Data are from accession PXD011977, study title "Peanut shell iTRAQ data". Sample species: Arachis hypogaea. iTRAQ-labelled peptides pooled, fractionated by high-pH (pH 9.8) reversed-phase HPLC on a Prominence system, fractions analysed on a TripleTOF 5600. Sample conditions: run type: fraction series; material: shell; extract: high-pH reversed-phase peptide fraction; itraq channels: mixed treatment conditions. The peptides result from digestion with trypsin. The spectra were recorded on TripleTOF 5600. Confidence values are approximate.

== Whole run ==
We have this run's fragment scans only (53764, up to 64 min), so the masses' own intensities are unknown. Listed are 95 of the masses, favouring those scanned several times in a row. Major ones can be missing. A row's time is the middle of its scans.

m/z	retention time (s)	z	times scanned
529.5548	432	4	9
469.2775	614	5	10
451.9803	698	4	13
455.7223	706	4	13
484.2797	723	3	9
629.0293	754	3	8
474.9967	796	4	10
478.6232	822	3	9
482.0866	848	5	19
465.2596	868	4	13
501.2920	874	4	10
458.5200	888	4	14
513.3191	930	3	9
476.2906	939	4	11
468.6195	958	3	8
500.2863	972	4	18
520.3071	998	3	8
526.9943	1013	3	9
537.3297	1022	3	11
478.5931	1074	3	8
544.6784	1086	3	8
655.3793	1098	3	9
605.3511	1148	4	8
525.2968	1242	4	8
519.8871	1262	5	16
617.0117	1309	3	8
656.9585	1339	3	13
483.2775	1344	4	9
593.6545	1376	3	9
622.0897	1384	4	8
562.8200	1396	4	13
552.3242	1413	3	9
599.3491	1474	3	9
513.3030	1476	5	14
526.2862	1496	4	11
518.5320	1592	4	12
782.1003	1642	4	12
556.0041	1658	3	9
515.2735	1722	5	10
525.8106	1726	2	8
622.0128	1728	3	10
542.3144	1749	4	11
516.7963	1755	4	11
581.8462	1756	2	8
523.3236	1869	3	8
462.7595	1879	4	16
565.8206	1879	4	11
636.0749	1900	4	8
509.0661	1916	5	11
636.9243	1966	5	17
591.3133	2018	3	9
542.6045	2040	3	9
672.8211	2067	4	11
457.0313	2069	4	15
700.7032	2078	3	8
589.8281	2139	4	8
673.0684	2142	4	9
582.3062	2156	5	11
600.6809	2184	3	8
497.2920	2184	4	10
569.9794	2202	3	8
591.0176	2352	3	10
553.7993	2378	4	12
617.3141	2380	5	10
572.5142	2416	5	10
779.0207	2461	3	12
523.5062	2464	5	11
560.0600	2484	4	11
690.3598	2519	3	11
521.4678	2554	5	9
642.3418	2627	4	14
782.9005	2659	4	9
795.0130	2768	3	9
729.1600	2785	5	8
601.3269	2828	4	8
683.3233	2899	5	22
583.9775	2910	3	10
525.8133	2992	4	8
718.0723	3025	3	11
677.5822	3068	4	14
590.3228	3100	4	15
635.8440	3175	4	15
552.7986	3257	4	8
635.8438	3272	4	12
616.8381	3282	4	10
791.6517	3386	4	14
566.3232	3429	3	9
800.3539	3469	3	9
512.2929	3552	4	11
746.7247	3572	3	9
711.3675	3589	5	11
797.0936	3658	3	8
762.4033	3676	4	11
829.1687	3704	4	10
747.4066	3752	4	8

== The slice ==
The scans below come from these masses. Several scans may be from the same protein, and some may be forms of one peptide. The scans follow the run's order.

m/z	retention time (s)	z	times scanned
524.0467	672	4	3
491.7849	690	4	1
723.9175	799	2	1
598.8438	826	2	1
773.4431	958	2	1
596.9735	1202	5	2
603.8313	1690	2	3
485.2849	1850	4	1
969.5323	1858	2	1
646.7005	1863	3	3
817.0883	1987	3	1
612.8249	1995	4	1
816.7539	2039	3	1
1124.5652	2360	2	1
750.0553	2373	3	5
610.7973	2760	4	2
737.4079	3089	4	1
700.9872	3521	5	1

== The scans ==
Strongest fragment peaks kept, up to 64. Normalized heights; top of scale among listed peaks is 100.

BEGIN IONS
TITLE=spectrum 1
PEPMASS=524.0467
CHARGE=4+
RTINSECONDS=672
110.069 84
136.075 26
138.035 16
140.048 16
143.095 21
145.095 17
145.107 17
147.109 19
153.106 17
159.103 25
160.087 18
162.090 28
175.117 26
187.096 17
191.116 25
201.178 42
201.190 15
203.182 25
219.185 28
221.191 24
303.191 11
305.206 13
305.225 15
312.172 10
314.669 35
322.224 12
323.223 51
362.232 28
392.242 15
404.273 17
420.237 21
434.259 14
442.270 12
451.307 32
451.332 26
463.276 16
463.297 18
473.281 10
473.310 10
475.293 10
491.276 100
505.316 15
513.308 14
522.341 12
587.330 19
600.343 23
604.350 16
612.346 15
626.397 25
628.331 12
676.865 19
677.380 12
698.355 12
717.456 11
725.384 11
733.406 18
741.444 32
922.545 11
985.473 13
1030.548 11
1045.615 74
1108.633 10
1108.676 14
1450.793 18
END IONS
Fragment ions: nothing assigned
Call: none found

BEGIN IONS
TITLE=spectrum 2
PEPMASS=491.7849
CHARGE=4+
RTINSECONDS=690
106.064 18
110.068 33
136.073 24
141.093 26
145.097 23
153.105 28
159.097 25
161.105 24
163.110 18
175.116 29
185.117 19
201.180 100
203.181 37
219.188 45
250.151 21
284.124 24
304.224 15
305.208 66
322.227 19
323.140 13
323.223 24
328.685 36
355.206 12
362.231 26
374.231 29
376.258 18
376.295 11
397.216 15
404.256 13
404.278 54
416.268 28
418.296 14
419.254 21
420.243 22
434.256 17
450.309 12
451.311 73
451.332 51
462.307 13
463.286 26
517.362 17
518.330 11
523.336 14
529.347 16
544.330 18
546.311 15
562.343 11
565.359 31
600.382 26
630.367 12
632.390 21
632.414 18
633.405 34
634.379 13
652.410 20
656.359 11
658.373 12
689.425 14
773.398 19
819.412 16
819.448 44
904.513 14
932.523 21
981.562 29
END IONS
Fragment ions: 451.31 (y1+); 404.28 (b1+); 656.36 (b3+); 328.69 (b3++); 819.41 (b4+); 932.52 (b5+); 562.34 (y2-H2O+); 523.34 (b2-H2O+); 904.51 (a5+); 110.07 (imm(H)); 136.07 (imm(Y)); 305.21 (cleaved tag)
Call: [+304.2054]-VHDYIIPNQEK[+304.2054]
How sure: 40%
From: Uncharacterized protein (Ahy_A05g021770, A0A445CYJ4), if the peptide is right

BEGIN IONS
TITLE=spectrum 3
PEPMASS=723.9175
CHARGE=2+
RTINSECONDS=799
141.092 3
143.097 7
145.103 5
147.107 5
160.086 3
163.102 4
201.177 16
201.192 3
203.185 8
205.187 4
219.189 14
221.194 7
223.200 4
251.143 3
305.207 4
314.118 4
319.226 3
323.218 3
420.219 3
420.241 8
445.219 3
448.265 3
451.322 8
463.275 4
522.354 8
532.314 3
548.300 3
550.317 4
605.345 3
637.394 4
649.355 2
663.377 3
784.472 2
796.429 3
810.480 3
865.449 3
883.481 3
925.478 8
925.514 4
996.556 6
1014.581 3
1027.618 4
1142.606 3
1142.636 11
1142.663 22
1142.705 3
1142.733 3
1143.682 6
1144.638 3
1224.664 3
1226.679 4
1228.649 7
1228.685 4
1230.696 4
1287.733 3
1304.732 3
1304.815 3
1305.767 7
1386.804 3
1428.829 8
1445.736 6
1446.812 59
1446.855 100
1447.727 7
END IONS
Fragment ions: 451.32 (y1+); 1027.62 (y6+); 420.24 (b1+); 548.30 (b2+); 649.36 (b3+); 796.43 (b4+); 996.56 (b6+); 865.45 (b5-H2O+); 1446.86 (parent+)
Call: [+304.2054]-DQTFSLK[+304.2054]
How sure: 90%
From: Protein argonaute (Ahy_B04g068985, A0A444ZB98)

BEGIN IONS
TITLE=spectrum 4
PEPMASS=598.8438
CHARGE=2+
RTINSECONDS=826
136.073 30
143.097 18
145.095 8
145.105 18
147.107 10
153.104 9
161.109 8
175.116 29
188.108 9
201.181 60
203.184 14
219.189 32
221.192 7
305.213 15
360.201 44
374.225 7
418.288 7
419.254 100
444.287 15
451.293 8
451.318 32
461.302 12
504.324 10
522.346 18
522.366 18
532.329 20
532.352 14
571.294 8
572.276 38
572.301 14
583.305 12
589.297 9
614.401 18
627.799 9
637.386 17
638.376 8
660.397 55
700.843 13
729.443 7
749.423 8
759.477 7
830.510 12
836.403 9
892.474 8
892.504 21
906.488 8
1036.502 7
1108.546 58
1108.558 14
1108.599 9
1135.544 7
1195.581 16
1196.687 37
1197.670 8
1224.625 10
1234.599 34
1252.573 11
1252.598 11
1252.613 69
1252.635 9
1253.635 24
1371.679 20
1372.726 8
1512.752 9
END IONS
Fragment ions: 175.12 (y1+); 614.40 (y5+); 583.31 (b2+); 1196.69 (parent+); 136.07 (imm(Y)); 305.21 (cleaved tag)
Call: [+304.2054]-YDVIVQR
How sure: 80%
From: asparagine--tRNA ligase (Ahy_B05g074639, A0A444YZE4), if the peptide is right
Probably co-isolated: [+304.2054]-RPSSSSSDSGFLLQDAK[+304.2054] (4+, m/z 598.32): 451.32 (y1+); 637.39 (y3+); 1108.56 (b8+); 1195.58 (b9+); 1252.61 (b10+); 1512.75 (b12+)

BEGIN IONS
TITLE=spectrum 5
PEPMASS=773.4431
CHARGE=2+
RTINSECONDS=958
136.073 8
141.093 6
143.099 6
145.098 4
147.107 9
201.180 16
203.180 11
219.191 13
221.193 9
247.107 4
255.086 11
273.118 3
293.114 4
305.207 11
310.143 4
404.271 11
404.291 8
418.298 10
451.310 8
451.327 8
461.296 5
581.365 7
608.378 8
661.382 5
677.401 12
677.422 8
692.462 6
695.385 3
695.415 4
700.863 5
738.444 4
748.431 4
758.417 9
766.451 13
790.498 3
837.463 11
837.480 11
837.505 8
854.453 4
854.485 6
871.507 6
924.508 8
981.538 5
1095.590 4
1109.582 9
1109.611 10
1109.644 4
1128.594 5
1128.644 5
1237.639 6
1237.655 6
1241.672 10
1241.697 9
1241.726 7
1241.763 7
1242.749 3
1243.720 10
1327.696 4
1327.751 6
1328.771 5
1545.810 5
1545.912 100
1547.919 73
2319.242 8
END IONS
Fragment ions: 451.33 (y1+); 692.46 (y3+); 418.30 (b1+); 581.37 (b2+); 854.45 (b5+); 1095.59 (b7+); 1545.91 (parent+)
Call: [+304.2054]-LYTGDLQK[+304.2054]
How sure: 85%
From: allene-oxide cyclase (Ahy_Scaffold8g108482, A0A444WNM3)

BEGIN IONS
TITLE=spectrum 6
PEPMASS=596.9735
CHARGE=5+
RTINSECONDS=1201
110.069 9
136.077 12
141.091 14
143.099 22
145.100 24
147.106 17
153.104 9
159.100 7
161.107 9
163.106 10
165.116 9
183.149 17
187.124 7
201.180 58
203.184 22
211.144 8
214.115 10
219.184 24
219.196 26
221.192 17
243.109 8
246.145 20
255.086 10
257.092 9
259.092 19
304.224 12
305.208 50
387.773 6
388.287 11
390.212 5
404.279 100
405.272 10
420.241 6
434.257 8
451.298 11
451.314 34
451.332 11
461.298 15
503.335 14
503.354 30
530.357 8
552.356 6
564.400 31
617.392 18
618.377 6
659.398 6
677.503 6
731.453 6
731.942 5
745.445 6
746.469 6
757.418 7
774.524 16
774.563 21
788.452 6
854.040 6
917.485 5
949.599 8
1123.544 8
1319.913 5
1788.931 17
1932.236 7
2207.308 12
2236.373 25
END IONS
Fragment ions: 451.31 (y1+); 564.40 (y2+); 774.52 (y4+); 387.77 (y4++); 1319.91 (y6+); 854.04 (y9++); 2236.37 (y11+); 404.28 (b1+); 503.35 (b2+); 617.39 (b3+); 745.45 (b4+); 2207.31 (b11+); 659.40 (internal PK[+304.2054]E); 917.49 (internal PK[+304.2054]EEE)
Call: [+304.2054]-VVNQPK[+304.2054]EEELK[+304.2054]PLLK[+304.2054]
How sure: 99%
From: 5-oxoprolinase (Ahy_B10g101217, A0A444WYV4)

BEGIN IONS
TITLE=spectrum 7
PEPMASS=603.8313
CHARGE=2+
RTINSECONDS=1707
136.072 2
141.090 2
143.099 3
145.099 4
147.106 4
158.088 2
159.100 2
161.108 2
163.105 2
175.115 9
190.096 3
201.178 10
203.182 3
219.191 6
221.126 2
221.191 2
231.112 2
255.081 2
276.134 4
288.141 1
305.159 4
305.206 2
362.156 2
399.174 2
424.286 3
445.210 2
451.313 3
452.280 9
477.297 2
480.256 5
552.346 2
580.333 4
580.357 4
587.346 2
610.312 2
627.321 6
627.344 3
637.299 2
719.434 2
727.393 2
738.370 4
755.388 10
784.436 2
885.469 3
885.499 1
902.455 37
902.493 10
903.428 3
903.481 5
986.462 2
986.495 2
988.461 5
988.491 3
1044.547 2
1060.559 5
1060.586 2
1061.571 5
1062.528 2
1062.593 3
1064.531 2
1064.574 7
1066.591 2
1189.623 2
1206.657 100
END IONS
Fragment ions: 480.26 (y4+); 627.32 (y5+); 755.39 (y6+); 452.28 (b1+); 580.33 (b2+); 784.44 (b4+); 885.47 (b5+); 305.16 (y2-NH3+); 738.37 (y6-NH3+); 424.29 (a1+); 552.35 (a2+); 1206.66 (parent+)
Call: [+304.2054]-FQFGTFR
How sure: 90%
From: 5-oxoprolinase (Ahy_B10g101217, A0A444WYV4)

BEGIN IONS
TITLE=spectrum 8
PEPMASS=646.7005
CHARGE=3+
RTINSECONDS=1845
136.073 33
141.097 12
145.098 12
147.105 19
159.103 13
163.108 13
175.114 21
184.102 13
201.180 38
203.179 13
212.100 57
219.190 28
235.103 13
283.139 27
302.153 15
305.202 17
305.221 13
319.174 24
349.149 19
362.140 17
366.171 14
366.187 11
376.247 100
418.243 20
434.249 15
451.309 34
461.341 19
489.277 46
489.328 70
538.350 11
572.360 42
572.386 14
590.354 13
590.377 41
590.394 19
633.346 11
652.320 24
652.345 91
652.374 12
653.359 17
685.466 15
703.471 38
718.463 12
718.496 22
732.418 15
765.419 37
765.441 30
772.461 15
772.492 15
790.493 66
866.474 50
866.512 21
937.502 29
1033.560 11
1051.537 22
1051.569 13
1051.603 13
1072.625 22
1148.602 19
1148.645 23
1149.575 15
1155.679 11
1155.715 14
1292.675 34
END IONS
Fragment ions: 319.17 (y3+); 418.24 (y4+); 489.28 (y5+); 652.35 (y6+); 765.42 (y7+); 866.47 (y8+); 937.50 (y9+); 1051.57 (y10+); 1148.60 (y11+); 376.25 (b1+); 489.33 (b2+); 590.38 (b3+); 703.47 (b4+); 790.49 (b5+); 1072.63 (b8+); 1033.56 (y10-H2O+); 572.36 (b3-H2O+); 685.47 (b4-H2O+); 772.49 (b5-H2O+); 1155.68 (b9-H2O+); 461.34 (a2+); 283.14 (internal PNA); 136.07 (imm(Y))
Call: [+304.2054]-AITLSPNATLYAVGSR
How sure: 99%
From: Uncharacterized protein (Ahy_A05g021770, A0A445CYJ4)

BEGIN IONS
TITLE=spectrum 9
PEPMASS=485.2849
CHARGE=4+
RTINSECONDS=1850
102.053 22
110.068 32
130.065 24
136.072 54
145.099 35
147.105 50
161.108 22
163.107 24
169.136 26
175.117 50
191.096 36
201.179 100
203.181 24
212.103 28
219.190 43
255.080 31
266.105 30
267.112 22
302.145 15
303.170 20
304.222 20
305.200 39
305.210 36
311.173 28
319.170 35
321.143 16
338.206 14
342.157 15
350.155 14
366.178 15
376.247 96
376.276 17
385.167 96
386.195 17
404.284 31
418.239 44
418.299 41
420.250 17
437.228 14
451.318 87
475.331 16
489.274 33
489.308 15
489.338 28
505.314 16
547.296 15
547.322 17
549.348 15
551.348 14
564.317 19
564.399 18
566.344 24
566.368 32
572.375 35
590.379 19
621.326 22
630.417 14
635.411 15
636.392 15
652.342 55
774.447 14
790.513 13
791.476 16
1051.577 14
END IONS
The same neutral mass as scan 8, at another charge and at about the same time. Shared peaks include scan 8's b1+, b2+, b3+, y3+, y4+, y5+ and y6+.
Fragment ions: 175.12 (y1+); 319.17 (y3+); 418.24 (y4+); 489.27 (y5+); 652.34 (y6+); 376.25 (b1+); 489.34 (b2+); 590.38 (b3+); 790.51 (b5+); 302.15 (y3-NH3+); 572.38 (b3-H2O+); 305.21 (cleaved tag)
Call: [+304.2054]-AITLSPNATLYAVGSR
How sure: 99%
From: Uncharacterized protein (Ahy_A05g021770, A0A445CYJ4)

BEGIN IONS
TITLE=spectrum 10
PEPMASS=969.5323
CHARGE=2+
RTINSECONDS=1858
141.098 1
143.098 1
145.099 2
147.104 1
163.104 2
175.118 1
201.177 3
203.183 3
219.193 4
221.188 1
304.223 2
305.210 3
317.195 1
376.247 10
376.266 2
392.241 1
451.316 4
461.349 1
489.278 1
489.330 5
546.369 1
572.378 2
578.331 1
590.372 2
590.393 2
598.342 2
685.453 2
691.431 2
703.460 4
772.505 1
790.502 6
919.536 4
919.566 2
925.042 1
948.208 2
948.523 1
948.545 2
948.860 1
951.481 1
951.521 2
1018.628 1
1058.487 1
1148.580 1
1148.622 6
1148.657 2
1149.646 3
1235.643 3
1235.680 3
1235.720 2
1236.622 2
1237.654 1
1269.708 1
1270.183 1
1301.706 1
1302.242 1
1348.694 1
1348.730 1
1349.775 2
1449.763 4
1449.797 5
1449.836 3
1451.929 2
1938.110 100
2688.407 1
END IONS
The same neutral mass as scan 8, in a different charge state and at about the same time. Shared peaks include scan 8's b1+, b2+, b3+, b4+, b5+, y5+ and y11+.
Fragment ions: 175.12 (y1+); 489.28 (y5+); 1148.62 (y11+); 1235.64 (y12+); 1348.73 (y13+); 1449.76 (y14+); 376.25 (b1+); 489.33 (b2+); 590.37 (b3+); 703.46 (b4+); 790.50 (b5+); 1449.84 (b11+); 572.38 (b3-H2O+); 685.45 (b4-H2O+); 305.21 (cleaved tag)
Call: [+304.2054]-AITLSPNATLYAVGSR
How sure: 90%
From: Uncharacterized protein (Ahy_A05g021770, A0A445CYJ4)

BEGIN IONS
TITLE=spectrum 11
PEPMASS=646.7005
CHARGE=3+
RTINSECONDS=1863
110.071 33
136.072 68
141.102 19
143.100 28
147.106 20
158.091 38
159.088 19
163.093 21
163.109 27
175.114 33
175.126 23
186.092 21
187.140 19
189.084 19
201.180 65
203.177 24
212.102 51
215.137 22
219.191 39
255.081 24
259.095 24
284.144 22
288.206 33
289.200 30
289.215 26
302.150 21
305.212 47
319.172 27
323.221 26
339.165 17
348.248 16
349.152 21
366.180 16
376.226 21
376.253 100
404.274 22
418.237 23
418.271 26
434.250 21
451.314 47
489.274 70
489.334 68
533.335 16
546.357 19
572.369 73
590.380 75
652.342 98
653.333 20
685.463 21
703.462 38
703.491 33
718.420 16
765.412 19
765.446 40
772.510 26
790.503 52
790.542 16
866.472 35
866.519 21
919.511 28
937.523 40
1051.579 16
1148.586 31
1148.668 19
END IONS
The same precursor as scan 8 and at about the same time. Shared peaks include scan 8's y3+, y4+, y5+, y6+, y7+, y8+, y9+ and y11+.
Fragment ions: 319.17 (y3+); 418.24 (y4+); 489.27 (y5+); 652.34 (y6+); 765.41 (y7+); 866.47 (y8+); 937.52 (y9+); 1148.59 (y11+); 376.25 (b1+); 489.33 (b2+); 590.38 (b3+); 703.46 (b4+); 790.50 (b5+); 158.09 (y1-NH3+); 302.15 (y3-NH3+); 919.51 (y9-H2O+); 572.37 (b3-H2O+); 685.46 (b4-H2O+); 348.25 (a1+); 212.10 (internal PN); 305.21 (cleaved tag)
Call: [+304.2054]-AITLSPNATLYAVGSR
How sure: 99%
From: Uncharacterized protein (Ahy_A05g021770, A0A445CYJ4)

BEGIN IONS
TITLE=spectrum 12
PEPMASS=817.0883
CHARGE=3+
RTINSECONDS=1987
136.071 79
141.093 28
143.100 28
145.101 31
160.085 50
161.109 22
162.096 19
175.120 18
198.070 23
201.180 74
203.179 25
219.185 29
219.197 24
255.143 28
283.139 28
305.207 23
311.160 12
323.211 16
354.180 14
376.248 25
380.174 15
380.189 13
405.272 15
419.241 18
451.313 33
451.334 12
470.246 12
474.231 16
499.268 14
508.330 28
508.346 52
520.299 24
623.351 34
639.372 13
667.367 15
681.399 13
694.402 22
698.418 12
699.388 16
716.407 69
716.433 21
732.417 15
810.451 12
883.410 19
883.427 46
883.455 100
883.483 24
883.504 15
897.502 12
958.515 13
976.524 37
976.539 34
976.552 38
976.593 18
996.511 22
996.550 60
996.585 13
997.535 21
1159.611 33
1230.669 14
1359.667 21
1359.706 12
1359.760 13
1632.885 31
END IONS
Fragment ions: 451.31 (y1+); 508.35 (y2+); 694.40 (y4+); 976.54 (y7+); 520.30 (b3+); 667.37 (b4+); 883.46 (b6+); 996.51 (b7+); 1159.61 (b8+); 1359.67 (b10+); 639.37 (a4+); 283.14 (internal PGQ)
Call: [+304.2054]-GGTFTDIYAEIPGQAN[+0.9840]GK[+304.2054] selected as M+1
How sure: 90%
From: 5-oxoprolinase (Ahy_B10g101217, A0A444WYV4)

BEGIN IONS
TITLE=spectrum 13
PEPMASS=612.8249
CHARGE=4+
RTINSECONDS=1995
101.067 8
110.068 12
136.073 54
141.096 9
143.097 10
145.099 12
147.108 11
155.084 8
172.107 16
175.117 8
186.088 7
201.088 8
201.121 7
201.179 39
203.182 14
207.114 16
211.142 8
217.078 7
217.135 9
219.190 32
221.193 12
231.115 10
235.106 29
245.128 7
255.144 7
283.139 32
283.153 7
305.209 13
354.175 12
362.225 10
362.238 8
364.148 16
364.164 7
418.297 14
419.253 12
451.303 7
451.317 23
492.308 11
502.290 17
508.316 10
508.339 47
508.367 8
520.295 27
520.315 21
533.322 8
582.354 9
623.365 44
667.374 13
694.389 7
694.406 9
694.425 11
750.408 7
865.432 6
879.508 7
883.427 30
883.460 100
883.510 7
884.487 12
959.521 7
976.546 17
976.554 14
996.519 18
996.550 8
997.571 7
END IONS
Fragment ions: 451.32 (y1+); 508.34 (y2+); 623.37 (y3+); 694.41 (y4+); 976.55 (y7+); 362.24 (b1+); 419.25 (b2+); 520.30 (b3+); 667.37 (b4+); 883.46 (b6+); 996.52 (b7+); 959.52 (y7-NH3+); 502.29 (b3-H2O+); 750.41 (b5-H2O+); 865.43 (b6-H2O+); 492.31 (a3+); 186.09 (internal GQ); 201.09 (internal AE); 207.11 (internal YA-CO); 211.14 (internal IP); 235.11 (internal YA); 283.14 (internal PGQ); 354.18 (internal PGQA); 364.15 (internal FTD); 136.07 (imm(Y))
Call: [+304.2054]-GGTFTDIYAEIPGQAN[+0.9840]GK[+304.2054]
How sure: 99%
From: 5-oxoprolinase (Ahy_B10g101217, A0A444WYV4)

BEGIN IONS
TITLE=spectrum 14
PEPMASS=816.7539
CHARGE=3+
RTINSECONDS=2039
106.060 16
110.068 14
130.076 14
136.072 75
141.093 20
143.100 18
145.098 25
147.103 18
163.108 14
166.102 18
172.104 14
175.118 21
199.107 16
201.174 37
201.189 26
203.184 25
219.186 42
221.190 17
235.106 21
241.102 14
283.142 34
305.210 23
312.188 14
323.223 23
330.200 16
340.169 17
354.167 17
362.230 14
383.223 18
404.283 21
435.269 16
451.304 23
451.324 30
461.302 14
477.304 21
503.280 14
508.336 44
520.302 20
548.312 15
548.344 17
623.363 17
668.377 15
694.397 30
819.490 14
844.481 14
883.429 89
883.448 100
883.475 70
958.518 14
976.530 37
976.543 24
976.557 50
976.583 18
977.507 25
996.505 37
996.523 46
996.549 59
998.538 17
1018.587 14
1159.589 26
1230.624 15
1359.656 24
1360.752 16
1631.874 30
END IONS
The same neutral mass as scan 13, at another charge. The peaks in common include that scan's b3+, b6+, b7+, y1+, y2+, y3+, y4+ and y7+.
Fragment ions: 451.32 (y1+); 508.34 (y2+); 623.36 (y3+); 312.19 (y3++); 694.40 (y4+); 976.53 (y7+); 362.23 (b1+); 520.30 (b3+); 883.45 (b6+); 996.52 (b7+); 1159.59 (b8+); 1230.62 (b9+); 1359.66 (b10+); 305.21 (cleaved tag)
Call: [+304.2054]-GGTFTDIYAEIPGQAN[+0.9840]GK[+304.2054]
How sure: 99%
From: 5-oxoprolinase (Ahy_B10g101217, A0A444WYV4)

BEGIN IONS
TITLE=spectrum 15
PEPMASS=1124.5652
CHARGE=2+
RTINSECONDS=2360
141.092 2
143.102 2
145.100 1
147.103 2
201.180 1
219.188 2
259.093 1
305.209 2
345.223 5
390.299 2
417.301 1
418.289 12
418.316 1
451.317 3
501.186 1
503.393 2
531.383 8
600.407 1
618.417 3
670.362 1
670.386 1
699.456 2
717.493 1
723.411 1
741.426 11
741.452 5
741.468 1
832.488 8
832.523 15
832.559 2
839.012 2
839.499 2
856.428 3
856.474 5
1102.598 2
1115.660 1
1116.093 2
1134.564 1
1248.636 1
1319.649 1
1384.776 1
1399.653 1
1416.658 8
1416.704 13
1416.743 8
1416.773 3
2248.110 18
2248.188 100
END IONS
Fragment ions: 345.22 (y3+); 670.39 (y6+); 741.43 (y7+); 1134.56 (y10+); 1319.65 (y12+); 1416.66 (y13+); 418.29 (b1+); 531.38 (b2+); 618.42 (b3+); 717.49 (b4+); 832.52 (b5+); 723.41 (y7-H2O+); 1399.65 (y13-NH3+); 600.41 (b3-H2O+); 390.30 (a1+); 503.39 (a2+); 1116.09 (parent-NH3++); 2248.19 (parent+)
Call: [+304.2054]-LLSVDPANYDDAPVEGIR
How sure: 99%
From: 5-oxoprolinase (Ahy_B10g101217, A0A444WYV4)

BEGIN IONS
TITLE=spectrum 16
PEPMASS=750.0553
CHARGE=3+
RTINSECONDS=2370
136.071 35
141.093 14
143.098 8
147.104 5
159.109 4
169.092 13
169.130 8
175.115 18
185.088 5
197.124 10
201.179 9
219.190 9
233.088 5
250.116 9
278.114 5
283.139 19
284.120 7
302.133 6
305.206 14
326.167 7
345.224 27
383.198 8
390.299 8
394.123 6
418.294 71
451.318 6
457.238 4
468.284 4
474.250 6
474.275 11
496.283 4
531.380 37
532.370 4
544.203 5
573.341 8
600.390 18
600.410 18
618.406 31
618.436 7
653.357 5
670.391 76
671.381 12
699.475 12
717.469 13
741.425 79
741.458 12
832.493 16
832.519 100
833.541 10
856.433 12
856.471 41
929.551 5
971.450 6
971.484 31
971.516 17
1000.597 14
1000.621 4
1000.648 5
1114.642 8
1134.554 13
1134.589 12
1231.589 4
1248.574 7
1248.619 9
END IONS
Same neutral mass as scan 15, at another charge and at about the same time. Recurring here: scan 15's b1+, b2+, b3+, b5+, y3+, y6+, y7+ and y10+.
Fragment ions: 345.22 (y3+); 474.28 (y4+); 573.34 (y5+); 670.39 (y6+); 741.43 (y7+); 971.48 (y9+); 1134.55 (y10+); 1248.57 (y11+); 418.29 (b1+); 531.38 (b2+); 618.41 (b3+); 717.47 (b4+); 832.52 (b5+); 929.55 (b6+); 1000.60 (b7+); 1114.64 (b8+); 457.24 (y4-NH3+); 653.36 (y6-NH3+); 600.41 (b3-H2O+); 699.48 (b4-H2O+); 390.30 (a1+); 250.12 (internal NY-CO); 278.11 (internal NY); 283.14 (internal PAN); 302.13 (internal SVD); 394.12 (internal YDD)
Call: [+304.2054]-LLSVDPANYDDAPVEGIR
How sure: 99%
From: 5-oxoprolinase (Ahy_B10g101217, A0A444WYV4)

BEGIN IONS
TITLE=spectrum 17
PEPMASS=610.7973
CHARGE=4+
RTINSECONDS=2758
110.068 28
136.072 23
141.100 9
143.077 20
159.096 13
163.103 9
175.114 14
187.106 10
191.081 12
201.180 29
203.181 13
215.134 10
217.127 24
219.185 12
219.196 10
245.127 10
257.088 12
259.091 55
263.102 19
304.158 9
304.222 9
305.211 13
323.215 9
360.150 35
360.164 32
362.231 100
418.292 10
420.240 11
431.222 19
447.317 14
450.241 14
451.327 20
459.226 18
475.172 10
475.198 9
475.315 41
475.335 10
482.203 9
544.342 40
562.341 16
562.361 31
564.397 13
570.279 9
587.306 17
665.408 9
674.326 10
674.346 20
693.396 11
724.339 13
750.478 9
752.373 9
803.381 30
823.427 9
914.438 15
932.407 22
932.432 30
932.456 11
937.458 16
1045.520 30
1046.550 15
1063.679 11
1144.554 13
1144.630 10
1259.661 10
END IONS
Fragment ions: 450.24 (y3+); 587.31 (y4+); 674.35 (y5+); 803.38 (y6+); 932.43 (y7+); 1045.52 (y8+); 1144.55 (y9+); 752.37 (y12++); 362.23 (b1+); 475.32 (b2+); 562.34 (b3+); 693.40 (b4+); 937.46 (b6+); 570.28 (y4-NH3+); 544.34 (b3-H2O+); 447.32 (a2+); 459.23 (internal PFDV); 482.20 (internal ESHQ); 305.21 (cleaved tag)
Call: [+304.2054]-GISMEDPFDVIEESHQFR
How sure: 99%
From: a variant or close relative of Protein argonaute (Ahy_B04g068985, A0A444ZB98)

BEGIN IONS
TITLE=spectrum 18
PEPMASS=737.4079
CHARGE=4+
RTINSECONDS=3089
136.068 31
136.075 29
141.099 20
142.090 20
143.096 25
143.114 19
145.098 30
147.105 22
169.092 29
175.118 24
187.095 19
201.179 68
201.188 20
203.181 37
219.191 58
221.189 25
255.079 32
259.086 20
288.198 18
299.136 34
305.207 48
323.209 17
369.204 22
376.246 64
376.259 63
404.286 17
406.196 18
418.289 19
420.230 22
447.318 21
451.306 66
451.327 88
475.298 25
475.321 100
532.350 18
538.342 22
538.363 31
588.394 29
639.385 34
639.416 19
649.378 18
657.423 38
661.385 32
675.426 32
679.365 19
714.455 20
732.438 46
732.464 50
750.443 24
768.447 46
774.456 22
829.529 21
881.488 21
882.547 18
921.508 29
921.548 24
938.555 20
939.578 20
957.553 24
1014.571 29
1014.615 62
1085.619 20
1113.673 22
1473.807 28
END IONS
Fragment ions: 451.33 (y1+); 538.34 (y2+); 768.45 (y4+); 938.56 (y6+); 1085.62 (y7+); 376.25 (b1+); 475.32 (b2+); 588.39 (b3+); 675.43 (b4+); 732.46 (b5+); 957.55 (b8+); 1014.57 (b9+); 1113.67 (b10+); 750.44 (y4-H2O+); 921.51 (y6-NH3+); 657.42 (b4-H2O+); 714.46 (b5-H2O+); 882.55 (b7-H2O+); 447.32 (a2+); 136.08 (imm(Y))
Call: [+304.2054]-AVLSGPAGGVVGYSQTLFGIETSK[+304.2054]
How sure: 99%
From: 5-oxoprolinase (Ahy_B10g101217, A0A444WYV4)

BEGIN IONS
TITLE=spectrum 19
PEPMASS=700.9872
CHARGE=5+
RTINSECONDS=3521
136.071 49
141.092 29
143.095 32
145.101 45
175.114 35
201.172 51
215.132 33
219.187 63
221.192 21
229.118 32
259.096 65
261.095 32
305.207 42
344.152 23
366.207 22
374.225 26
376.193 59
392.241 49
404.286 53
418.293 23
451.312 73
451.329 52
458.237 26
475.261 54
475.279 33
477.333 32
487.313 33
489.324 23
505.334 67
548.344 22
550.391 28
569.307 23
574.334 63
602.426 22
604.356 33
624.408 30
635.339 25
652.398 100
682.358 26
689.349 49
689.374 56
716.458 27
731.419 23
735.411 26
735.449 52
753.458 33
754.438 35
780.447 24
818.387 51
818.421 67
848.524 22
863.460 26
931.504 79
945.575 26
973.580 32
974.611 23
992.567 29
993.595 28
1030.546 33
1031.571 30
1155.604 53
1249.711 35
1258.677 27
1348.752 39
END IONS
Fragment ions: 376.19 (y3+); 475.26 (y4+); 574.33 (y5+); 689.35 (y6+); 818.39 (y7+); 1030.55 (y9+); 1258.68 (y11+); 392.24 (b1+); 505.33 (b2+); 652.40 (b3+); 753.46 (b4+); 458.24 (y4-NH3+); 1031.57 (y15-H2O++); 487.31 (b2-H2O+); 735.45 (b4-H2O+); 848.52 (b5-H2O+); 992.57 (b7-H2O+); 477.33 (a2+); 624.41 (a3+)
Call: [+304.2054]-SLFTIGSLPSNK[+304.2054]LEFEVVLEDVVSNR
How sure: 90%
From: Protein argonaute (Ahy_B04g068985, A0A444ZB98)

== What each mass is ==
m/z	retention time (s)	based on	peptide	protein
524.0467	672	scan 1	unlabelled	-
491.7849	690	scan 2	[+304.2054]-VHDYIIPNQEK[+304.2054] (only a guess)	Uncharacterized protein (A0A445CYJ4), if the peptide is right
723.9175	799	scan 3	[+304.2054]-DQTFSLK[+304.2054]	Protein argonaute (A0A444ZB98)
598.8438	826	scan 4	[+304.2054]-YDVIVQR (uncertain)	asparagine--tRNA ligase (A0A444YZE4), if the peptide is right
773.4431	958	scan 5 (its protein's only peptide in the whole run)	[+304.2054]-LYTGDLQK[+304.2054]	allene-oxide cyclase (A0A444WNM3) (rests on one peptide)
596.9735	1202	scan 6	[+304.2054]-VVNQPK[+304.2054]EEELK[+304.2054]PLLK[+304.2054]	5-oxoprolinase (A0A444WYV4)
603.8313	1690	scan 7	[+304.2054]-FQFGTFR	5-oxoprolinase (A0A444WYV4)
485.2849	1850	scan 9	[+304.2054]-AITLSPNATLYAVGSR	Uncharacterized protein (A0A445CYJ4)
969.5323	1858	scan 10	[+304.2054]-AITLSPNATLYAVGSR	Uncharacterized protein (A0A445CYJ4)
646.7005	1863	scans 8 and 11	[+304.2054]-AITLSPNATLYAVGSR	Uncharacterized protein (A0A445CYJ4)
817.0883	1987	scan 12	[+304.2054]-GGTFTDIYAEIPGQAN[+0.9840]GK[+304.2054] selected as M+1	5-oxoprolinase (A0A444WYV4)
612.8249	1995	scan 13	[+304.2054]-GGTFTDIYAEIPGQAN[+0.9840]GK[+304.2054]	5-oxoprolinase (A0A444WYV4)
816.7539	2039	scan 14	[+304.2054]-GGTFTDIYAEIPGQAN[+0.9840]GK[+304.2054]	5-oxoprolinase (A0A444WYV4)
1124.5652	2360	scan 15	[+304.2054]-LLSVDPANYDDAPVEGIR	5-oxoprolinase (A0A444WYV4)
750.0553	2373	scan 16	[+304.2054]-LLSVDPANYDDAPVEGIR	5-oxoprolinase (A0A444WYV4)
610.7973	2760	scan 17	[+304.2054]-GISMEDPFDVIEESHQFR	a variant or close relative of Protein argonaute (A0A444ZB98)
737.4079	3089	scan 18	[+304.2054]-AVLSGPAGGVVGYSQTLFGIETSK[+304.2054]	5-oxoprolinase (A0A444WYV4)
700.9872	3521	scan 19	[+304.2054]-SLFTIGSLPSNK[+304.2054]LEFEVVLEDVVSNR	Protein argonaute (A0A444ZB98)

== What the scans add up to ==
- Scans 3, 17 and 19: 3 peptides of Protein argonaute (Ahy_B04g068985, A0A444ZB98) or of its close relatives.
- Scans 6, 7, 12, 13, 14, 15, 16 and 18: 5 peptides of 5-oxoprolinase (Ahy_B10g101217, A0A444WYV4). These scans cover residues 16-33, 37-54, 172-186, 294-317 and 371-377 of its 1271 residues.